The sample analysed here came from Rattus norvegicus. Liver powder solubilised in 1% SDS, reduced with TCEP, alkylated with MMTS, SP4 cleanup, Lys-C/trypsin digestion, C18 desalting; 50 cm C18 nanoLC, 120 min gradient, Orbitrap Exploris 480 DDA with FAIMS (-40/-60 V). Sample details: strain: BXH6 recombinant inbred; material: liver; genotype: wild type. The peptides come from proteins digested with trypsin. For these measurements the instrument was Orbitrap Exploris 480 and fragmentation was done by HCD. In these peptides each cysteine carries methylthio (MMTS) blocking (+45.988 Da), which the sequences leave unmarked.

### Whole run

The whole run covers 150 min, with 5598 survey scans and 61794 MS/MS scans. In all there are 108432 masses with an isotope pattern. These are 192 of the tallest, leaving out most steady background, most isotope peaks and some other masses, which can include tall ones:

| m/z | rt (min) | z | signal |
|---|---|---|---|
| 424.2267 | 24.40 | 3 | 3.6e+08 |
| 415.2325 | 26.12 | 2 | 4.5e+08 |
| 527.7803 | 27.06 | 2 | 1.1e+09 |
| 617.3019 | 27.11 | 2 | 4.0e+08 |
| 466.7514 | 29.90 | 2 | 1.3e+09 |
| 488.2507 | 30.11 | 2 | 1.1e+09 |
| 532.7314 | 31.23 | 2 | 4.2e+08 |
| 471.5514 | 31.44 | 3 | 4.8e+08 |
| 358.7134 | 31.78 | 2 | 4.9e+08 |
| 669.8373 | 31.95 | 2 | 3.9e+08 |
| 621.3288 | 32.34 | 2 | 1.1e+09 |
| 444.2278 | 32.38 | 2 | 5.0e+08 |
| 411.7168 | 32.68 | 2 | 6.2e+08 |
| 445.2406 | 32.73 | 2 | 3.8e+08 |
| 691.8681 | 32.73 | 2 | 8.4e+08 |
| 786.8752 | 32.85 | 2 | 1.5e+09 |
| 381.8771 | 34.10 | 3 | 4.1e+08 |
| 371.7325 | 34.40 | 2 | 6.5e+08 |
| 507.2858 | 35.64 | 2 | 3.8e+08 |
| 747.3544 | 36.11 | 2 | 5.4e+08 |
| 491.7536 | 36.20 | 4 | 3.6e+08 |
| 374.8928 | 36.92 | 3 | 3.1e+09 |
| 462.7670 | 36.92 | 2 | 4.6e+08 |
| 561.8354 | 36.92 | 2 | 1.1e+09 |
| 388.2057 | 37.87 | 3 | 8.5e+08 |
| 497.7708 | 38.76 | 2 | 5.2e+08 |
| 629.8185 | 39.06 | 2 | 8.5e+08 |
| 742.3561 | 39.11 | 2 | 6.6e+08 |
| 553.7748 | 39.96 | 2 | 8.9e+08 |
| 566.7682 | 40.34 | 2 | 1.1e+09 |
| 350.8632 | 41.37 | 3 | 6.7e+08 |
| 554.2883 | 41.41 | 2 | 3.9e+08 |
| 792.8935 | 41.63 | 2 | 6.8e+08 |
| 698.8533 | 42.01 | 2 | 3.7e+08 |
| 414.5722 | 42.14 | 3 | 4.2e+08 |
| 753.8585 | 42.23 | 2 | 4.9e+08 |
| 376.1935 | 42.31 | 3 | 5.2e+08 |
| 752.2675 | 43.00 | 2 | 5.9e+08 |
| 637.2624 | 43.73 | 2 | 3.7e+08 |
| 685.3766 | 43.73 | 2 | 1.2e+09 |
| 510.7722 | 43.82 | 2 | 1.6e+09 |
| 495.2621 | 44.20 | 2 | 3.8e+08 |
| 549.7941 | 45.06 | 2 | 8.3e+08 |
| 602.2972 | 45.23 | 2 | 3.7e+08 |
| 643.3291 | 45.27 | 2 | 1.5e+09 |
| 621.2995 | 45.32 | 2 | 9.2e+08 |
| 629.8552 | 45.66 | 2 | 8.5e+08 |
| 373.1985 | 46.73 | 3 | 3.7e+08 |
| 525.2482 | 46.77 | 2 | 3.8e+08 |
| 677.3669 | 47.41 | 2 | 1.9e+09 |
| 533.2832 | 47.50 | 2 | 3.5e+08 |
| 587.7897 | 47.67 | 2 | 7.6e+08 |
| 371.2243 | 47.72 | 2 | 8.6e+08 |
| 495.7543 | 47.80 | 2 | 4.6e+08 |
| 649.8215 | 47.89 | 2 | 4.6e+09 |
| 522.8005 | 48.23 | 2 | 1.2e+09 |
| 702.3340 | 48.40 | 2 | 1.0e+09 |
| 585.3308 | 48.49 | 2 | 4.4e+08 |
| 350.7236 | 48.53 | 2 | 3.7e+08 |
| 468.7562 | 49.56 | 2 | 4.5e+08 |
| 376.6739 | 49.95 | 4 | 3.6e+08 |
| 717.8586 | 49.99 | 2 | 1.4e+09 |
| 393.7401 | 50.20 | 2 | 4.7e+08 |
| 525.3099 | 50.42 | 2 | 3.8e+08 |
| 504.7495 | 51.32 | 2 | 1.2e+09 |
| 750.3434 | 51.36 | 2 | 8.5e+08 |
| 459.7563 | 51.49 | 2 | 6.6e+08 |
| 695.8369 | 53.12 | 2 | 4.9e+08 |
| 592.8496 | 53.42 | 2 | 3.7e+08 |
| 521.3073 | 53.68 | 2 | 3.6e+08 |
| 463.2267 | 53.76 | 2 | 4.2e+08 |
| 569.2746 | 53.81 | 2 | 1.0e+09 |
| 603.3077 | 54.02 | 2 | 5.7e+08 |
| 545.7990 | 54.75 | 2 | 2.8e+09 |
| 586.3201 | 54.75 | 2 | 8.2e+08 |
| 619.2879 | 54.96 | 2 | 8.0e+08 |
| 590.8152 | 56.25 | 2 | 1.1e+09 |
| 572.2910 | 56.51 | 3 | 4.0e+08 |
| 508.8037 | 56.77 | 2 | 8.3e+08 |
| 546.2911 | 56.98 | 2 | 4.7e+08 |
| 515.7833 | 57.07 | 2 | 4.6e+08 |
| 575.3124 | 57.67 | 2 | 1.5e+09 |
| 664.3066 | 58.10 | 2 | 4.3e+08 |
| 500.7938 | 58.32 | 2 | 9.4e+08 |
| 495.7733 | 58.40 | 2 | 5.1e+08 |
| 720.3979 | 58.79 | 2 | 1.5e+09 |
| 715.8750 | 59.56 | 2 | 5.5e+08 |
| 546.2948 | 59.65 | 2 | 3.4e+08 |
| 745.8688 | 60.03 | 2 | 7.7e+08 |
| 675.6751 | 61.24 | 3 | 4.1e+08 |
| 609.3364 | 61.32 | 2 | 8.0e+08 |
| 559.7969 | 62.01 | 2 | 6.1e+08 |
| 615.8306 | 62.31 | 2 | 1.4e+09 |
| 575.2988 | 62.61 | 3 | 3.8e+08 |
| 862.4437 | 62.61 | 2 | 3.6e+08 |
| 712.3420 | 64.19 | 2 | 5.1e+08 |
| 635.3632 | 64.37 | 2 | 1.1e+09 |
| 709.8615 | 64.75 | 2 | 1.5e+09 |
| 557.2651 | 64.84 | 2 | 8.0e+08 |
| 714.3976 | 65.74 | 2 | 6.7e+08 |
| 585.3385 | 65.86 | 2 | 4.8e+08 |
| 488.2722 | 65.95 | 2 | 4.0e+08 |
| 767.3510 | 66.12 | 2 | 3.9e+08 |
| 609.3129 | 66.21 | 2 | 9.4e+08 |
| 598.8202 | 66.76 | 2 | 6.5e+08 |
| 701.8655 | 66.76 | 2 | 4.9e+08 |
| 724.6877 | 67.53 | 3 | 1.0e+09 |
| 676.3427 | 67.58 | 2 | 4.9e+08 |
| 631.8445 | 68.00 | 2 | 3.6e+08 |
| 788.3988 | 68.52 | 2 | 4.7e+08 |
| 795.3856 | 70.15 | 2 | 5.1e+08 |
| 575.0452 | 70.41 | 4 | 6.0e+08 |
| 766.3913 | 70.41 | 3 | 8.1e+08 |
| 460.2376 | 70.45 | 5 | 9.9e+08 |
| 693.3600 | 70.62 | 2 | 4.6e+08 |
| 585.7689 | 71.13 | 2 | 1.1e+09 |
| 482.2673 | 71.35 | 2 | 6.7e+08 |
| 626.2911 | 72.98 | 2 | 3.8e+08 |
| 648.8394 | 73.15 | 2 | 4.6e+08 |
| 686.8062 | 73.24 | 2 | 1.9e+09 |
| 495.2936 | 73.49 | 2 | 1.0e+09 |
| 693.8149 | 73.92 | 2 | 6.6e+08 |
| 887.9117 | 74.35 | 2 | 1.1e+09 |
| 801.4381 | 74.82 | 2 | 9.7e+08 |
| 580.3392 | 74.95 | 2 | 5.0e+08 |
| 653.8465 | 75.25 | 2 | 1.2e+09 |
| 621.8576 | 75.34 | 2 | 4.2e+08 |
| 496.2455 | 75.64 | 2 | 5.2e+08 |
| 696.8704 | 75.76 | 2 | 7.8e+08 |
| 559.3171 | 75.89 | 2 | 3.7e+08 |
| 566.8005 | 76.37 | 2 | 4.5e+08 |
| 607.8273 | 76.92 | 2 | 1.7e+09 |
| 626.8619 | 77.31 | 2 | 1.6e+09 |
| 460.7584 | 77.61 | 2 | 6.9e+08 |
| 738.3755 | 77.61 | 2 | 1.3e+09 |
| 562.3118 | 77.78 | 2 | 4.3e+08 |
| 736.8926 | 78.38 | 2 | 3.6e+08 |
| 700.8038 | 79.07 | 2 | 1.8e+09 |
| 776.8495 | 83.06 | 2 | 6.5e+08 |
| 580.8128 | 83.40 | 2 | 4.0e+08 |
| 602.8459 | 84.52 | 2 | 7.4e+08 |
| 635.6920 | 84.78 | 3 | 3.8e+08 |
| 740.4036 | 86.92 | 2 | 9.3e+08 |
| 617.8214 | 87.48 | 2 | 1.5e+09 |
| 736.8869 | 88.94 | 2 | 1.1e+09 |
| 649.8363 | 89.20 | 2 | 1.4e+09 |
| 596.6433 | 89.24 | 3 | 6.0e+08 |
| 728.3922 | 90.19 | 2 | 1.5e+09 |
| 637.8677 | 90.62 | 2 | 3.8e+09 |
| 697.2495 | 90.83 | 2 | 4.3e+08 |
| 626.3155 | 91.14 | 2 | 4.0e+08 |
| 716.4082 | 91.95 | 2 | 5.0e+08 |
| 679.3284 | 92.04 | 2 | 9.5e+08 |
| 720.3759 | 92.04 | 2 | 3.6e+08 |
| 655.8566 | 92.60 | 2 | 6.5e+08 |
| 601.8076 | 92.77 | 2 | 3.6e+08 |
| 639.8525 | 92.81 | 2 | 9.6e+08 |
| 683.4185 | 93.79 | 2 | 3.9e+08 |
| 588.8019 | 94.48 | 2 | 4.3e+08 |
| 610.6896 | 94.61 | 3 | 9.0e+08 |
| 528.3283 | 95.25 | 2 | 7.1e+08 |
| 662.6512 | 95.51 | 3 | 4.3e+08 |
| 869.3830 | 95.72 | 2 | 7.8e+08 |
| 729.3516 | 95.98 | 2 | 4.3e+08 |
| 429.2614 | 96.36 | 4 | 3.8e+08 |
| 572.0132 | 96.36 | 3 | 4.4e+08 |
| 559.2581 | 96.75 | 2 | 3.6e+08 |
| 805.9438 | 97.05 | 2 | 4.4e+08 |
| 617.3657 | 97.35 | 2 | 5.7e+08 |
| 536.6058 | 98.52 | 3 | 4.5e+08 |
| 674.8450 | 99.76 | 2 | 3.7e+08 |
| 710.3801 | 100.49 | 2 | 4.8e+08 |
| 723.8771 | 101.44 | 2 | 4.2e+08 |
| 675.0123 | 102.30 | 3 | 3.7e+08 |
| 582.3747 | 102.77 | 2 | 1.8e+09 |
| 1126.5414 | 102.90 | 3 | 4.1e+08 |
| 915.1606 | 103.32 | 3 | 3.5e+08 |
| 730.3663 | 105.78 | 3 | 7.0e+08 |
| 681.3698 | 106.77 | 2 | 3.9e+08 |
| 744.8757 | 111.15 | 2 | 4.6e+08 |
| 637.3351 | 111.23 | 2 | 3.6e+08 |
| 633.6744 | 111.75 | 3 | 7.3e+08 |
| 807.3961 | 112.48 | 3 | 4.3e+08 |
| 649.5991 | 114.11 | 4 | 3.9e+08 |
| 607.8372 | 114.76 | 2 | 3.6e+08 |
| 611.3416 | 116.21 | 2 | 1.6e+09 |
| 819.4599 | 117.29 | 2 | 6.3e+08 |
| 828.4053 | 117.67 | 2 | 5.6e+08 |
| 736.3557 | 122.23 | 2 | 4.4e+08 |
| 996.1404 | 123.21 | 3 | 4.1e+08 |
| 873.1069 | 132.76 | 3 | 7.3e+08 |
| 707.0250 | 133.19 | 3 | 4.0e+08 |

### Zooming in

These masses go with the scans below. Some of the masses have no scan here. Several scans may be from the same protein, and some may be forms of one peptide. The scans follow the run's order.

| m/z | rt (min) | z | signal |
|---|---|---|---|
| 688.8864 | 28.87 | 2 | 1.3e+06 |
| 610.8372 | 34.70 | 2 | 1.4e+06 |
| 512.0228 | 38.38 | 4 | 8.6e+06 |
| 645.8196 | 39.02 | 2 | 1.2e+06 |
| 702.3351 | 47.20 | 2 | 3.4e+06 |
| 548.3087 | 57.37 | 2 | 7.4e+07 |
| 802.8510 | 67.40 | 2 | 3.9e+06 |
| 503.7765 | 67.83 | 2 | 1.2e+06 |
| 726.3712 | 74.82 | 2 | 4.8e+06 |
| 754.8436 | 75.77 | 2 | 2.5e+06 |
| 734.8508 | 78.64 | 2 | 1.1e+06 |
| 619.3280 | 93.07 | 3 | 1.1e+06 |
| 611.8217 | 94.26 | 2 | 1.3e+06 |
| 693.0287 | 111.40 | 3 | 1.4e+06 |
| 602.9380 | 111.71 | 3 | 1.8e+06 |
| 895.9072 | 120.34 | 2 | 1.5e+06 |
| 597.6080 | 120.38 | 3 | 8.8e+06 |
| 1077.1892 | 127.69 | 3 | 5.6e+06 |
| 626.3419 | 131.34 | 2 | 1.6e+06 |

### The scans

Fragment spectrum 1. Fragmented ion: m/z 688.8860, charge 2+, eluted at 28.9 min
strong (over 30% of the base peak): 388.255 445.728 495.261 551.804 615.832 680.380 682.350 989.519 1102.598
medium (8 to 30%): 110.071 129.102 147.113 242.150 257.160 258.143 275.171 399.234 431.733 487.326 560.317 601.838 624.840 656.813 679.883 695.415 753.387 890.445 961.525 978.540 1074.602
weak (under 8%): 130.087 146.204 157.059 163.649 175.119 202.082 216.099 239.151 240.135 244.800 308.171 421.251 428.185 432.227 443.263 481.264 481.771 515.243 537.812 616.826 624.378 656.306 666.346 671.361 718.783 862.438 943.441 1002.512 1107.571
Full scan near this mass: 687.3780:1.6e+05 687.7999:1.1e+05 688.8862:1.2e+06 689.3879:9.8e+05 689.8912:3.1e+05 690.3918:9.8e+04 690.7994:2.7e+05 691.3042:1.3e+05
Peptide candidates:
1. RIEPADAHVLQK 0.99
Source protein: N-alpha-acetyltransferase 50 (Naa50, A0A8I5ZQ10)
Labelled peaks: 110.071: imm(H); 129.102: y1-H2O; 130.087: y1-NH3; 147.113: y1; 242.150: int LQ; 257.160: y2-H2O; 258.143: y2-NH3; 275.171: y2; 308.171: int AHV; 388.255: y3; 399.234: b3; 445.728: b8(2+); 481.264: y9-NH3(2+); 487.326: y4; 495.261: b9(2+); 551.804: b10(2+); 615.832: b11(2+); 624.378: y5; 679.883: prec-H2O(2+); 680.380: prec-NH3(2+); 682.350: b6; 695.415: y6; 753.387: b7; 890.445: b8; 961.525: a9; 978.540: y9; 989.519: b9; 1074.602: a10; 1102.598: b10; 1107.571: y10

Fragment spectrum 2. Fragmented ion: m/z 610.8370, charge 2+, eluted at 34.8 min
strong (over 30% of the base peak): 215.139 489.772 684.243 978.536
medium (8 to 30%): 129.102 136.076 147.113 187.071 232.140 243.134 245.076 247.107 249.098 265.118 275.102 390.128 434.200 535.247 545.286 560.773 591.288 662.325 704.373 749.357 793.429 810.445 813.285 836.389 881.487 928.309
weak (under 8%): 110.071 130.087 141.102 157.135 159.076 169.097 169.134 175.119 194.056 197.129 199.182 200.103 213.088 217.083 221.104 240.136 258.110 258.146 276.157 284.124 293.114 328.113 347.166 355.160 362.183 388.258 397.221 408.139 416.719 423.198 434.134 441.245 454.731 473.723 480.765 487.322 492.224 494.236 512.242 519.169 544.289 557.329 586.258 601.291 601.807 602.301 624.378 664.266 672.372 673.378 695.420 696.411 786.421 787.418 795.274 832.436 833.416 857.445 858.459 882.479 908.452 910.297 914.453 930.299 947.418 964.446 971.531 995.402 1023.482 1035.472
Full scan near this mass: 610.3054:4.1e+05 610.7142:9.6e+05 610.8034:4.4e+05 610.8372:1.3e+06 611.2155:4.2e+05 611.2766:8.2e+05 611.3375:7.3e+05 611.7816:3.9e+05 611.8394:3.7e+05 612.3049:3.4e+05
Relative to scan 1, the neutral mass is about 156.10 Da lighter. Shared peaks include scan 1's y1, y3, y4, y5, y6 and y9. Shifted by that mass: that scan's b3 to 243.134 (b2 here), b9 to 833.416 (b8 here).
Peptide candidates:
1. IEPADAHVLQK 0.99
Source protein: N-alpha-acetyltransferase 50 (Naa50, A0A8I5ZQ10)
Labelled peaks: 110.071: imm(H); 129.102: y1-H2O; 130.087: y1-NH3; 147.113: y1; 215.139: a2; 243.134: b2; 258.110: int ADA; 258.146: y2-NH3; 284.124: int PAD; 355.160: int PADA; 388.258: y3; 423.198: int DAHV; 441.245: y8(2+); 480.765: y9-H2O(2+); 487.322: y4; 489.772: y9(2+); 492.224: int PADAH; 545.286: y10-H2O(2+); 591.288: int PADAHV; 624.378: y5; 695.420: y6; 810.445: y7; 833.416: b8; 881.487: y8; 978.536: y9
Probable co-eluting peptide: EYDECTSDGR [z=2] - 175.119: y1; 232.140: y2; 293.114: b2; 347.166: y3; 408.139: b3; 434.200: y4; 535.247: y5; 684.243: y6; 813.285: y7; 928.309: y8

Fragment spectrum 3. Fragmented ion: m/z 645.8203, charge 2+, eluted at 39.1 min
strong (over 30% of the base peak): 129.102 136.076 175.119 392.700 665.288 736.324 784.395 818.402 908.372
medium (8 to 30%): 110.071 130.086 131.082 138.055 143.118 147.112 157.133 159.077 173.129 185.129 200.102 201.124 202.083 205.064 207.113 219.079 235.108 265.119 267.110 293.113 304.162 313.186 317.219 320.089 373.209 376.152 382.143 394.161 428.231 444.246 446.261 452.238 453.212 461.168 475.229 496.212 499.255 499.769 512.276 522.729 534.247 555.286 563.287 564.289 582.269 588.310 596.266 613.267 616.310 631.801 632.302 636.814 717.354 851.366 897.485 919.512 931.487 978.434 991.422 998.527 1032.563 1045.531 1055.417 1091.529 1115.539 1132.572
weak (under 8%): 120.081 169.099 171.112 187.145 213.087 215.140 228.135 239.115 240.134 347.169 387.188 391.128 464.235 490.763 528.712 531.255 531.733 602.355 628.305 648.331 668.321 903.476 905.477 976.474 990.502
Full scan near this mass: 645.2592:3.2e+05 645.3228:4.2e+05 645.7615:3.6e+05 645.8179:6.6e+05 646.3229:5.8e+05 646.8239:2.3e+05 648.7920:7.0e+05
Peptide candidates:
1. SASNLTELQGDR 0.90
Source protein: Spermatogenesis associated 13 (Spata13, A0A8I6ACW7)
Labelled peaks: 131.082: a2; 159.077: b2; 175.119: y1; 347.169: y3; 475.229: y4; 588.310: y5; 636.814: prec-H2O(2+); 717.354: y6; 818.402: y7; 931.487: y8; 1045.531: y9; 1115.539: y10-NH3; 1132.572: y10
Probable co-eluting peptide: YETIHLTEER [z=2] - 293.113: b2; 304.162: y2; 394.161: b3; 784.395: y6; 897.485: y7; 998.527: y8

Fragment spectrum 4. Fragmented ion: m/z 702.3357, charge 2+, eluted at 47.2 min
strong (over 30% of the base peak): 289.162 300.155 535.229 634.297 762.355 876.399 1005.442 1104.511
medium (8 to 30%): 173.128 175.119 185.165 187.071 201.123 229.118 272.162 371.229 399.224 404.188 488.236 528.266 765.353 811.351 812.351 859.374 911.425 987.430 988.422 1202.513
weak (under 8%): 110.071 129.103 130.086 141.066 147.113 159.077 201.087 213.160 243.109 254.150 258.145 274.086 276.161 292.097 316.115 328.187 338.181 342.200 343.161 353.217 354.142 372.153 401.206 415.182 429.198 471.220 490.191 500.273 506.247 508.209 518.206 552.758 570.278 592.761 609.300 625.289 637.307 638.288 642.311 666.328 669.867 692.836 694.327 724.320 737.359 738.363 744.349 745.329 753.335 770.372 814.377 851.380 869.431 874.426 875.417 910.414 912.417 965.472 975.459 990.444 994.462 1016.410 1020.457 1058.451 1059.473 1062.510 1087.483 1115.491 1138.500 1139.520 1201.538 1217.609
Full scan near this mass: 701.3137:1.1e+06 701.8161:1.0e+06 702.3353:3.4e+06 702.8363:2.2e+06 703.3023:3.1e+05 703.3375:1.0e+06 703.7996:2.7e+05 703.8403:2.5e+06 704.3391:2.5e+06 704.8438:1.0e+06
Peptide candidates:
1. ADIVENQVMDNR 0.99
Source protein: Glutathione S-transferase Mu 1 (Gstm1, P04905)
Labelled peaks: 159.077: a2; 175.119: y1; 185.165: int IV-CO; 187.071: b2; 201.123: int DI-CO; 213.160: int IV; 229.118: int DI; 243.109: int NQ; 272.162: a3; 289.162: y2; 300.155: b3; 328.187: int DIV; 342.200: int IVE; 343.161: int VEN; 354.142: int ENQ-H2O; 371.229: a4; 372.153: int ENQ; 399.224: b4; 404.188: y3; 471.220: int VENQ; 500.273: a5; 518.206: y4-NH3; 528.266: b5; 535.229: y4; 552.758: y9(2+); 609.300: y10(2+); 634.297: y5; 642.311: b6; 744.349: y6-H2O; 745.329: y6-NH3; 753.335: b7-NH3; 762.355: y6; 770.372: b7; 859.374: y7-NH3; 869.431: b8; 876.399: y7; 987.430: y8-H2O; 988.422: y8-NH3; 1005.442: y8; 1087.483: y9-NH3; 1104.511: y9

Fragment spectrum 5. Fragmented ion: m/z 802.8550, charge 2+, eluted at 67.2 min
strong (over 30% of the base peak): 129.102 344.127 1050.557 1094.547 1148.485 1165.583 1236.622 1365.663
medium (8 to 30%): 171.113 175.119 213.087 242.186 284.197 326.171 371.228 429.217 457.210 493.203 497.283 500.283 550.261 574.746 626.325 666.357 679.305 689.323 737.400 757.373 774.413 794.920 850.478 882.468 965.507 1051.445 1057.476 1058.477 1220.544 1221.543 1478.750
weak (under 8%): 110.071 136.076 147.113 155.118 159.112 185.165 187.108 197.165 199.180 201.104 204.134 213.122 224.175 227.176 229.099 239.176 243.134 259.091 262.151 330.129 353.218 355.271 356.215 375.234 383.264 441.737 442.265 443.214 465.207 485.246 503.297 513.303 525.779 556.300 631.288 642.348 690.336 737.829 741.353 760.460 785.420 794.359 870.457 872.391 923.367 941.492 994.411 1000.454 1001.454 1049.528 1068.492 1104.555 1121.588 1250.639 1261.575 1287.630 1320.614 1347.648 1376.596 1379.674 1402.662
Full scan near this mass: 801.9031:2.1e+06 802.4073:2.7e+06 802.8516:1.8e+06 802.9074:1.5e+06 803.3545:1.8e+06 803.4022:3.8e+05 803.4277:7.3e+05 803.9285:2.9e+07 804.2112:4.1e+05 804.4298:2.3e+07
Peptide candidates:
1. MPDLPGAEDEPYDR 0.99
Source protein: Kynurenine--oxoglutarate transaminase 1 (Kyat1, Q08415)
Labelled peaks: 136.076: imm(Y); 175.119: y1; 201.104: a2; 229.099: b2; 326.171: int PDL; 344.127: b3; 429.217: a4; 457.210: b4; 550.261: y4; 574.746: y10(2+); 631.288: y11(2+); 679.305: y5; 923.367: y7; 994.411: y8; 1148.485: y10; 1261.575: y11; 1376.596: y12
Probable co-eluting peptide: IIEEAPAPGIDPEVR [z=2] - 227.176: b2; 356.215: b3; 500.283: y4; 556.300: b5; 785.420: y7; 882.468: y8; 1050.557: y10; 1121.588: y11; 1250.639: y12; 1379.674: y13

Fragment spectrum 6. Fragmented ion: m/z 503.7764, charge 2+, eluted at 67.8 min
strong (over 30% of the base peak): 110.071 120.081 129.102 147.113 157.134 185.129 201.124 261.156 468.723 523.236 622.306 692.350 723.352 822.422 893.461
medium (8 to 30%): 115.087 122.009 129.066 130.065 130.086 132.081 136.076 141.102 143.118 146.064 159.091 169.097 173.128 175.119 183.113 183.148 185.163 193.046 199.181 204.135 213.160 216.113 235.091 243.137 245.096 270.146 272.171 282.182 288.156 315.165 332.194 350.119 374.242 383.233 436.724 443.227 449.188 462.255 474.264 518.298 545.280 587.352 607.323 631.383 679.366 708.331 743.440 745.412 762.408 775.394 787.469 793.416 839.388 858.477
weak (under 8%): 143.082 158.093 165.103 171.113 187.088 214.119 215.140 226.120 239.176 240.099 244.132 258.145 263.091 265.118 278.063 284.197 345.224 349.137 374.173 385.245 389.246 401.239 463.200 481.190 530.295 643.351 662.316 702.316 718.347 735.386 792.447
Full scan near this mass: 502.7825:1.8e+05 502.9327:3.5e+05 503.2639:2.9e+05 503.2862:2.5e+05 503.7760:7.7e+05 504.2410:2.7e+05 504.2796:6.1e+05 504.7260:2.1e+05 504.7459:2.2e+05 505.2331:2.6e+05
Peptide candidates:
1. LAVTVCINK 0.99
Source protein: 116 kDa U5 small nuclear ribonucleoprotein component (Eftud2, F1LM66)
Labelled peaks: 129.102: y1-H2O; 130.086: y1-NH3; 147.113: y1; 157.134: a2; 185.129: b2; 244.132: y2-NH3; 261.156: y2; 284.197: b3; 350.119: int TVC; 374.242: y3; 385.245: b4; 449.188: int VTVC; 523.236: y4; 622.306: y5; 723.352: y6; 822.422: y7; 893.461: y8

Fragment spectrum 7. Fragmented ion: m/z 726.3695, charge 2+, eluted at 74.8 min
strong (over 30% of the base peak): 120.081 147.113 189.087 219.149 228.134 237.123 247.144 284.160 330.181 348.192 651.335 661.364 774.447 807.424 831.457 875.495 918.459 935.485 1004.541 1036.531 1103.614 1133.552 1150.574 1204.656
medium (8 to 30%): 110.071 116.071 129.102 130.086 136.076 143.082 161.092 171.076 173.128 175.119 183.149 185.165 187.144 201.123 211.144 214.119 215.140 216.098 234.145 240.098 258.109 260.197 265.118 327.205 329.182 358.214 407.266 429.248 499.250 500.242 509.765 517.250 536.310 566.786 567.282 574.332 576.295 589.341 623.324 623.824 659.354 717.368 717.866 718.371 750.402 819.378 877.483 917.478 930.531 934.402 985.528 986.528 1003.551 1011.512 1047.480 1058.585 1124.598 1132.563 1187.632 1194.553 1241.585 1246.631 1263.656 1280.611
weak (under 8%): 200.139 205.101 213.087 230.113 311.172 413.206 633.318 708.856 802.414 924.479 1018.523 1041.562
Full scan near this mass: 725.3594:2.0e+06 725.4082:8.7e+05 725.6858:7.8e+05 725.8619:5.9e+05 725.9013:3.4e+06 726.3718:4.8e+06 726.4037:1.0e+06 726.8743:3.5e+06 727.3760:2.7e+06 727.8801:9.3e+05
Peptide candidates:
1. STLNTQGVDEFLK 0.90
Source protein: Cytochrome P450 4F6 (Cyp4f6, P51871)
Labelled peaks: 120.081: imm(F); 129.102: y1-H2O; 130.086: y1-NH3; 147.113: y1; 161.092: a2; 171.076: b2-H2O; 189.087: b2; 260.197: y2; 284.160: b3-H2O; 311.172: int TLN-H2O; 329.182: int TLN; 407.266: y3; 499.250: b5-H2O; 509.765: y9-H2O(2+); 536.310: y4; 566.786: y10-H2O(2+); 567.282: y10-NH3(2+); 623.324: y11-H2O(2+); 623.824: y11-NH3(2+); 633.318: y5-H2O; 651.335: y5; 717.368: prec-H2O(2+); 717.866: prec-NH3(2+); 718.371: prec-NH3(2+)+i; 750.402: y6; 807.424: y7; 917.478: y8-H2O; 918.459: y8-NH3; 935.485: y8; 1018.523: y9-H2O; 1036.531: y9; 1132.563: y10-H2O; 1133.552: y10-NH3; 1150.574: y10; 1246.631: y11-NH3; 1263.656: y11

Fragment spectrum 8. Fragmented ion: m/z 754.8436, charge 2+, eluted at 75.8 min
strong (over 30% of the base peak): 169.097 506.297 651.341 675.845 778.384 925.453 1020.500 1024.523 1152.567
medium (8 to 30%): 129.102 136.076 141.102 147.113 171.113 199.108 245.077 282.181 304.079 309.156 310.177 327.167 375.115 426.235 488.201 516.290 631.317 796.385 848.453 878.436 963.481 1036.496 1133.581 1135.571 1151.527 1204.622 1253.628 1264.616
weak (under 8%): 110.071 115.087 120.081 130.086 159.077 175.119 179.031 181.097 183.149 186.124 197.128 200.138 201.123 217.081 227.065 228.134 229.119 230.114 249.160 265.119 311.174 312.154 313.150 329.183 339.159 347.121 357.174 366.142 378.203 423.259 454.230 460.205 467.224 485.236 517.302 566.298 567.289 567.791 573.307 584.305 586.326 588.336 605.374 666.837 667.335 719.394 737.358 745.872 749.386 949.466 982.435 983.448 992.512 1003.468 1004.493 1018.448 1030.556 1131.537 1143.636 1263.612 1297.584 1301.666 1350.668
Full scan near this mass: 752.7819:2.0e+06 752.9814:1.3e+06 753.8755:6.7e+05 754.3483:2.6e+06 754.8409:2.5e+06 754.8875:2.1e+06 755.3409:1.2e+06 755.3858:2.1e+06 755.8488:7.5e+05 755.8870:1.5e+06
Peptide candidates:
1. EDIDSAEYYLYK 0.90
Source protein: Small ribosomal subunit protein mS27 (Mrps27, D4A3E8)
Labelled peaks: 129.102: y1-H2O; 130.086: y1-NH3; 136.076: imm(Y); 147.113: y1; 217.081: a2; 227.065: b2-H2O; 245.077: b2; 310.177: y2; 423.259: y3; 586.326: y4; 749.386: y5; 878.436: y6; 949.466: y7; 1036.496: y8; 1151.527: y9; 1264.616: y10

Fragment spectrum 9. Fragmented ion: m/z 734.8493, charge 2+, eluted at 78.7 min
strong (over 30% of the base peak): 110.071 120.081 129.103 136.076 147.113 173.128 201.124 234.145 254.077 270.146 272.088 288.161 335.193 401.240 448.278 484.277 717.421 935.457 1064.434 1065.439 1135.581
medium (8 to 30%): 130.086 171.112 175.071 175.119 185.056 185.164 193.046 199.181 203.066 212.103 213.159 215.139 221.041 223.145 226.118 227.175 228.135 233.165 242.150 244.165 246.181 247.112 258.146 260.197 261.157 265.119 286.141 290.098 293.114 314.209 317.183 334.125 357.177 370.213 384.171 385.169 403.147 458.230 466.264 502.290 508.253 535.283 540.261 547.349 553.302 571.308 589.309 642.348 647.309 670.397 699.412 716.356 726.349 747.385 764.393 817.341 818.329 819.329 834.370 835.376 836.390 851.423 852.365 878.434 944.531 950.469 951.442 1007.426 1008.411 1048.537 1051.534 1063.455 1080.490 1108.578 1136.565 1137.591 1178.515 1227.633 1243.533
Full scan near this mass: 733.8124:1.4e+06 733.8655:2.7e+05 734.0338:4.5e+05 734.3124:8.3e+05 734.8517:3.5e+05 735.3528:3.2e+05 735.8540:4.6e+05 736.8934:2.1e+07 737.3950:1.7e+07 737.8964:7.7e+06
Peptide candidates:
1. ACISIGNQNFEVK 0.99
Source protein: mitogen-activated protein kinase kinase (Map2k6, A0ABK0M3C5)
Labelled peaks: 120.081: imm(F); 129.103: y1-H2O; 130.086: y1-NH3; 147.113: y1; 193.046: a2; 221.041: b2; 246.181: y2; 334.125: b3; 403.147: b4-H2O; 764.393: y6; 878.434: y7; 935.457: y8; 1048.537: y9; 1135.581: y10

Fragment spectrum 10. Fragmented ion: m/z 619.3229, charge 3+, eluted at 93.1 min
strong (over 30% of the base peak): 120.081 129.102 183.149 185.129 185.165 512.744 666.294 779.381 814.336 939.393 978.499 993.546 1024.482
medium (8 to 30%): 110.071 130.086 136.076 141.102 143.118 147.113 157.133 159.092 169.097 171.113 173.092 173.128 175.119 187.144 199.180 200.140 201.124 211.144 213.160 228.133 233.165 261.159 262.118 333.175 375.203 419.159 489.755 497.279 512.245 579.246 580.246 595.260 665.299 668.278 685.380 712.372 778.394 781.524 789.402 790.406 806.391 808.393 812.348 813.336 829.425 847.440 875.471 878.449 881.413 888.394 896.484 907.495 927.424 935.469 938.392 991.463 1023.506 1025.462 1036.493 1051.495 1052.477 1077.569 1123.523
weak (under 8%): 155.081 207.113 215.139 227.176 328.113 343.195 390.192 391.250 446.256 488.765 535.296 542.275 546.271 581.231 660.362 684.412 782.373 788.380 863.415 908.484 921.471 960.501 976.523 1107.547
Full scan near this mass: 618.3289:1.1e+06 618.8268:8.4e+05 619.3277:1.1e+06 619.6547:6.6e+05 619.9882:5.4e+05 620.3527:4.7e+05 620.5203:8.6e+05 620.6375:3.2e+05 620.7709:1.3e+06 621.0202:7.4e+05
Peptide candidates:
1. VNHALSEGLGVIACIGEK 0.99
Source protein: Triosephosphate isomerase (Tpi1, P48500)
Labelled peaks: 110.071: imm(H); 129.102: y1-H2O; 130.086: y1-NH3; 147.113: y1; 228.133: int GLG; 333.175: y3; 390.192: y7(2+); 446.256: y4; 489.755: b10(2+); 535.296: b5; 595.260: y5; 666.294: y6; 779.381: y7; 782.373: b16-NH3(2+); 808.393: b8; 878.449: y8; 921.471: b9; 935.469: y9; 960.501: b10-H2O; 978.499: b10; 1077.569: b11

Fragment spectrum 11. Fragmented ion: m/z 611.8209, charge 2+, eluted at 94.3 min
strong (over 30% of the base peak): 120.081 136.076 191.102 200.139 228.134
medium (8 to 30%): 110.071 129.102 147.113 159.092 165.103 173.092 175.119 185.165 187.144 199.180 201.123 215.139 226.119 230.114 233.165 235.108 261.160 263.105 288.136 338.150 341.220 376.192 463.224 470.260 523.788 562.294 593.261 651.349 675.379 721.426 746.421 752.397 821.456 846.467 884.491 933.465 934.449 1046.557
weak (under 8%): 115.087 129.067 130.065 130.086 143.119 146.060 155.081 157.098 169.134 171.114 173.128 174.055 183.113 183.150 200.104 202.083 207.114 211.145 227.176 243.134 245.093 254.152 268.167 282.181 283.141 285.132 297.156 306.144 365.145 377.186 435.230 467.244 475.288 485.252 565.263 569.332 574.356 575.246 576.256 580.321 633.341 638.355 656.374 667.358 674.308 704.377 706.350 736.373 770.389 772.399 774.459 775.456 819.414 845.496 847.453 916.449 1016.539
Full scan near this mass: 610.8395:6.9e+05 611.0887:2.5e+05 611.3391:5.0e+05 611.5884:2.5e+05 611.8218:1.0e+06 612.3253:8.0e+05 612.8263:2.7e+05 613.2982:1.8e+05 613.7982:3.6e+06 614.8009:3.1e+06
Peptide candidates:
1. NLIEVSNYVTA 0.99
Source protein: Glyoxalase domain-containing protein 5 (Glod5, A6KP59)
Labelled peaks: 136.076: imm(Y); 173.092: y2-H2O; 191.102: y2; 200.139: a2; 228.134: b2; 341.220: b3; 365.145: int SNY; 435.230: y4-H2O; 470.260: b4; 569.332: b5; 638.355: b6-H2O; 656.374: b6; 752.397: b7-H2O; 770.389: b7; 916.449: b8-NH3; 933.465: b8
Probable co-eluting peptide: GTFLVTQAAAQALVSSGGR [z=3] - 175.119: y1; 306.144: b3; 376.192: y4; 463.224: y5; 562.294: y6; 675.379: y7

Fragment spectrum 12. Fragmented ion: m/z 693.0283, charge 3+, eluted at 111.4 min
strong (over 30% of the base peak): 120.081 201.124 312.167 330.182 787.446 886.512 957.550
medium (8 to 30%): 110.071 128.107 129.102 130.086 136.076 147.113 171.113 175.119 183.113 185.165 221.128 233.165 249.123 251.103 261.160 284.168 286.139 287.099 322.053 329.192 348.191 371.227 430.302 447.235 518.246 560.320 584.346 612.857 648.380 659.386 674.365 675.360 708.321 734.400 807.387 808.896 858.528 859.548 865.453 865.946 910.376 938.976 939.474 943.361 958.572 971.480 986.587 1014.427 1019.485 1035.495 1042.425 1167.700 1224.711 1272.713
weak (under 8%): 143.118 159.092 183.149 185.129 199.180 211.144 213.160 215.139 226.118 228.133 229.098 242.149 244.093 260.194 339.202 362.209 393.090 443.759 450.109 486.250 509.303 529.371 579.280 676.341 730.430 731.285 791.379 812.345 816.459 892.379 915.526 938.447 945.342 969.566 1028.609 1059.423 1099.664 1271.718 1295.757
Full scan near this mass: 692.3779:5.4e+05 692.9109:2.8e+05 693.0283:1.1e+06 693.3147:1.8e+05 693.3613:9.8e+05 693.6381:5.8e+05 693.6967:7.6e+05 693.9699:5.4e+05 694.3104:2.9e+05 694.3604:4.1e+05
Peptide candidates:
1. VTFLCGDAGPLAVGAVIYHK 0.99
Source protein: LanC like glutathione S-transferase 2 (Lancl2, A0ABK0LJ32)
Labelled peaks: 110.071: imm(H); 120.081: imm(F); 129.102: y1-H2O; 130.086: y1-NH3; 136.076: imm(Y); 147.113: y1; 183.113: b2-H2O; 183.149: int PL-CO; 185.129: int LA; 185.165: int VI-CO; 201.124: b2; 211.144: int PL; 213.160: int VI; 221.128: int TF-CO; 226.118: int AGP; 228.133: int AVG; 233.165: int FL-CO; 244.093: int GDA; 249.123: int TF; 261.160: int FL; 284.168: y2; 322.053: int CGD; 330.182: b3-H2O; 339.202: int AGPL; 348.191: b3; 362.209: int TFL; 393.090: int CGDA; 443.759: y8(2+); 447.235: y3; 560.320: y4; 584.346: y11(2+); 612.857: y12(2+); 648.380: y13(2+); 659.386: y5; 730.430: y6; 734.400: y15(2+); 787.446: y7; 808.896: y16(2+); 865.453: y17(2+); 886.512: y8; 892.379: b9-H2O; 910.376: b9; 938.976: y18(2+); 939.474: y18(2+)+i; 957.550: y9; 1167.700: y11; 1224.711: y12; 1295.757: y13
Probable co-eluting peptide: IGDLQSEIVGLLK [z=2] - 171.113: b2; 260.194: y2; 286.139: b3; 430.302: y4; 529.371: y5; 858.528: y8; 986.587: y9; 1271.718: y12

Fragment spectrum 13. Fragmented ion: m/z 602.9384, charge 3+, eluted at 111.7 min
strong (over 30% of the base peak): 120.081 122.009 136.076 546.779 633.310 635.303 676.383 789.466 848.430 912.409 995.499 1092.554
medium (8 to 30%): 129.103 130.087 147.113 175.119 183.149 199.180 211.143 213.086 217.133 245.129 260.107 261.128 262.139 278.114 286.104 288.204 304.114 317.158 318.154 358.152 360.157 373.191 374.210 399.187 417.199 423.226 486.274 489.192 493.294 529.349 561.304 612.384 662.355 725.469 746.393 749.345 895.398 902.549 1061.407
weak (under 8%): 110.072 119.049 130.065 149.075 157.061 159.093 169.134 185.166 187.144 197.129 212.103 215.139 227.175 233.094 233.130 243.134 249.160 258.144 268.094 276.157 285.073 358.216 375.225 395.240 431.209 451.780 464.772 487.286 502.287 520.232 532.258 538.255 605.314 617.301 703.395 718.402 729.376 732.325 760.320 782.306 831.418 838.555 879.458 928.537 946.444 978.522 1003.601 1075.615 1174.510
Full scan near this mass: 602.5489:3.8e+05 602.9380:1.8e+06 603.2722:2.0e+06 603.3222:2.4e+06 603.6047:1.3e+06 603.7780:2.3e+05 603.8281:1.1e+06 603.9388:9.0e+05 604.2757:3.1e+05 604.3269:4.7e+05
Peptide candidates:
1. MQLIM[Oxidation]LCYNPDFEK 0.99
Source protein: Glutathione S-transferase Mu 1 (Gstm1, P04905)
Labelled peaks: 120.081: imm(F); 129.103: y1-H2O; 130.087: y1-NH3; 136.076: imm(Y); 147.113: y1; 258.144: y2-H2O; 260.107: b2; 276.157: y2; 318.154: y5(2+); 360.157: int PDF; 373.191: b3; 374.210: int LIM[Oxidation]; 423.226: y3; 486.274: b4; 538.255: y4; 605.314: a5; 617.301: y5-H2O; 633.310: b5; 635.303: y5; 718.402: a6; 729.376: b6-NH3; 732.325: y6-NH3; 746.393: b6; 749.345: y6; 895.398: b7; 912.409: y7; 1061.407: y8

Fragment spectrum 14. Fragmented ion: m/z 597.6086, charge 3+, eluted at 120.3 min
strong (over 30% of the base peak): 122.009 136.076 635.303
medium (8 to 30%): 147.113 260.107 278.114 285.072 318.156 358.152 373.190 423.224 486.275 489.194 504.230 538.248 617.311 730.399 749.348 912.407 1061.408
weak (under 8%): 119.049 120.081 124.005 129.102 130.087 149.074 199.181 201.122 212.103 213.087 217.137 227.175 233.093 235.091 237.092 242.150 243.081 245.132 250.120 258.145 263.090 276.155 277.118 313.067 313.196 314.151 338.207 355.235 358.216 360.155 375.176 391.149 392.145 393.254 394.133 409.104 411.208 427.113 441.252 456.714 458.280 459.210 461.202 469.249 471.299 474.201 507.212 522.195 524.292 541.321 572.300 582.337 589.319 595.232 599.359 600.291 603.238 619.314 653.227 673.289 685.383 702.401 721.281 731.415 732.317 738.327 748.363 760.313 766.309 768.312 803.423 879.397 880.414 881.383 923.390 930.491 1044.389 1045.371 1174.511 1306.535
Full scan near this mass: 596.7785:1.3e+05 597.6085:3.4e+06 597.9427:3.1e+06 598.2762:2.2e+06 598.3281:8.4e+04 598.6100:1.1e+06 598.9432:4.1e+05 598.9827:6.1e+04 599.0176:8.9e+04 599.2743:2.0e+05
Relative to scan 13, the neutral mass is about 15.99 Da lighter. Recurring here: that scan's y2, y3, y4, y5, y5(2+), y6, y7 and y8. Moved by the same mass: that scan's b5 to 617.311, b6 to 730.399, b7 to 879.397.
Peptide candidates:
1. MQLIMLCYNPDFEK 0.99
Source protein: Glutathione S-transferase Mu 1 (Gstm1, P04905)
Labelled peaks: 120.081: imm(F); 129.102: y1-H2O; 130.087: y1-NH3; 136.076: imm(Y); 147.113: y1; 199.181: int LI-CO; 212.103: int NP; 213.087: int PD; 217.137: int IM-CO; 227.175: int LI; 235.091: int LC-CO; 242.150: int QL; 243.081: b2-NH3; 245.132: int IM; 250.120: int YN-CO; 258.145: y2-H2O; 260.107: b2; 263.090: int LC; 276.155: y2; 277.118: int FE; 278.114: int YN; 285.072: int CY-CO; 313.067: int CY; 318.156: y5(2+); 355.235: int QLI; 358.216: int LIM; 360.155: int PDF; 373.190: b3; 375.176: y6(2+); 392.145: int DFE; 423.224: y3; 427.113: int CYN; 456.714: y7(2+); 458.280: a4; 469.249: b4-NH3; 471.299: int LIML; 474.201: int NPDF; 486.275: b4; 507.212: int IMLC; 538.248: y4; 589.319: a5; 600.291: b5-NH3; 617.311: b5; 635.303: y5; 702.401: a6; 730.399: b6; 732.317: y6-NH3; 749.348: y6; 879.397: b7; 912.407: y7; 1044.389: y8-NH3; 1061.408: y8

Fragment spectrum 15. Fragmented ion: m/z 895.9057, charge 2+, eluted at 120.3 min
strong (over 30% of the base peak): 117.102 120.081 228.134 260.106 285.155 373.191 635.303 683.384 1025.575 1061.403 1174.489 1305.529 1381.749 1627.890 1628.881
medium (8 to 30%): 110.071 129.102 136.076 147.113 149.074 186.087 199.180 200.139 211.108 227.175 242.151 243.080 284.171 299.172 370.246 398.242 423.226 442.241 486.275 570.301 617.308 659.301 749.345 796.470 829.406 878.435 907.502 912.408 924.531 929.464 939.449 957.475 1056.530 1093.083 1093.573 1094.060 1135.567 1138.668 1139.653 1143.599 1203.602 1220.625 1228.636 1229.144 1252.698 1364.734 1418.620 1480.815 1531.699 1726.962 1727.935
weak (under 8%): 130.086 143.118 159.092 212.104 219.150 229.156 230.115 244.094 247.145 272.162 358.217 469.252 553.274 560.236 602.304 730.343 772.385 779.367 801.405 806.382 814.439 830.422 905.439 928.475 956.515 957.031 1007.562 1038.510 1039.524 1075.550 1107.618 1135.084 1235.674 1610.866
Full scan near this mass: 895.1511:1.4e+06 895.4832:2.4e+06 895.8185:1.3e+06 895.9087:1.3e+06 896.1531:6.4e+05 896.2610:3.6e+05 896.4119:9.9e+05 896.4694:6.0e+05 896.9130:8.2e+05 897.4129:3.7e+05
The same neutral mass as scan 14, in a different charge state and at about the same time. Recurring here: that scan's b3, b4, y1, y3, y5, y6, y7 and y8.
Peptide candidates:
1. MQLIMLCYNPDFEK 0.99
Source protein: Glutathione S-transferase Mu 1 (Gstm1, P04905)
Labelled peaks: 120.081: imm(F); 129.102: y1-H2O; 130.086: y1-NH3; 136.076: imm(Y); 147.113: y1; 243.080: b2-NH3; 260.106: b2; 358.217: int LIM; 373.191: b3; 423.226: y3; 469.252: b4-NH3; 486.275: b4; 635.303: y5; 749.345: y6; 912.408: y7; 1061.403: y8; 1174.489: y9; 1305.529: y10; 1418.620: y11; 1531.699: y12

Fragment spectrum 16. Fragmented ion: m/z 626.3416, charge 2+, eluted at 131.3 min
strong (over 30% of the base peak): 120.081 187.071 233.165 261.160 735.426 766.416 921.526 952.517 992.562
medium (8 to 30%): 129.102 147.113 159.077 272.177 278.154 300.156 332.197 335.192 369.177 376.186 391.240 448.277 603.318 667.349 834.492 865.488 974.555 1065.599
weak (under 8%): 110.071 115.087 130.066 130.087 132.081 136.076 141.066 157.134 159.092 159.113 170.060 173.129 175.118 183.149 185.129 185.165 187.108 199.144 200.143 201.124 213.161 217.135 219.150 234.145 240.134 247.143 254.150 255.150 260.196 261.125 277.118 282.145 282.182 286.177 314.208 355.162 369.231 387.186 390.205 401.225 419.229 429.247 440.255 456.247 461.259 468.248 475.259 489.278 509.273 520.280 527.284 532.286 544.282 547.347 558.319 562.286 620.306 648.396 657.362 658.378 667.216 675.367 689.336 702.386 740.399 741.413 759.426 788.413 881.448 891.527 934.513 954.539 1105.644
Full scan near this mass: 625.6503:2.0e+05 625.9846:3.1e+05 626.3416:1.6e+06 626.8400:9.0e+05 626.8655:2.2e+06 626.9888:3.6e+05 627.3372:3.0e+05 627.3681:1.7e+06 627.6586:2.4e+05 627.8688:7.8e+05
Peptide candidates:
1. DALSVVFEIMK 0.99
Source protein: Small ribosomal subunit protein mS27 (Mrps27, D4A3E8)
Labelled peaks: 120.081: imm(F); 129.102: y1-H2O; 130.087: y1-NH3; 147.113: y1; 159.077: a2; 187.071: b2; 261.125: y2-NH3; 278.154: y2; 282.145: b3-H2O; 286.177: int SVV; 300.156: b3; 369.177: b4-H2O; 376.186: int VFE; 387.186: b4; 390.205: int FEI; 391.240: y3; 468.248: b5-H2O; 475.259: int VVFE; 520.280: y4; 667.349: y5; 766.416: y6; 865.488: y7; 934.513: y8-H2O; 952.517: y8; 1065.599: y9
Probable co-eluting peptide: FLASVSTVLTSK [z=2] - 234.145: y2; 261.160: b2; 332.197: b3; 335.192: y3; 419.229: b4; 448.277: y4; 547.347: y5; 648.396: y6; 735.426: y7; 834.492: y8; 921.526: y9; 992.562: y10; 1105.644: y11

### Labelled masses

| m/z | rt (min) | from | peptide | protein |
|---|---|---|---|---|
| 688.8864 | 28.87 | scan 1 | RIEPADAHVLQK | Naa50 |
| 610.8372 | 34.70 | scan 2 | IEPADAHVLQK | Naa50 |
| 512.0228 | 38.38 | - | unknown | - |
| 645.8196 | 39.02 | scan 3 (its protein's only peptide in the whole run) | SASNLTELQGDR | Spata13 (rests on one peptide) |
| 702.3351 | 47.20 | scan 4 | ADIVENQVMDNR | Gstm1 |
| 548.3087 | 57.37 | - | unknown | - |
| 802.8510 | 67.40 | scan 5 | MPDLPGAEDEPYDR | Kyat1 |
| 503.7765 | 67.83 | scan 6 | LAVTVCINK | Eftud2 |
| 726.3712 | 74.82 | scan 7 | STLNTQGVDEFLK | Cyp4f6 |
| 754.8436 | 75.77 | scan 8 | EDIDSAEYYLYK | Mrps27 |
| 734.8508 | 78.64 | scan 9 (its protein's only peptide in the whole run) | ACISIGNQNFEVK | Map2k6 (rests on one peptide) |
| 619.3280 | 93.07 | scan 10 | VNHALSEGLGVIACIGEK | Tpi1 |
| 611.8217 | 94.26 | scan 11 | NLIEVSNYVTA | Glod5 |
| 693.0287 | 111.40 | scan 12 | VTFLCGDAGPLAVGAVIYHK | Lancl2 |
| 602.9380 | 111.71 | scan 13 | MQLIM[Oxidation]LCYNPDFEK | Gstm1 |
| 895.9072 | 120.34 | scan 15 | MQLIMLCYNPDFEK | Gstm1 |
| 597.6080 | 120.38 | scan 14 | MQLIMLCYNPDFEK | Gstm1 |
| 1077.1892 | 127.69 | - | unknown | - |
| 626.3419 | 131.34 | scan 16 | DALSVVFEIMK | Mrps27 |

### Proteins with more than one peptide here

- Scans 1 and 2: 2 peptides of N-alpha-acetyltransferase 50 (Naa50, A0A8I5ZQ10). These scans cover residues 162-173 of its 190 residues.
- Scans 4, 13, 14 and 15: 2 peptides of Glutathione S-transferase Mu 1 (Gstm1, P04905). These scans cover residues 97-122 of its 218 residues.
- Scans 8 and 16: 2 peptides of Small ribosomal subunit protein mS27 (Mrps27, D4A3E8). These scans cover residues 83-94 and 159-169 of its 415 residues.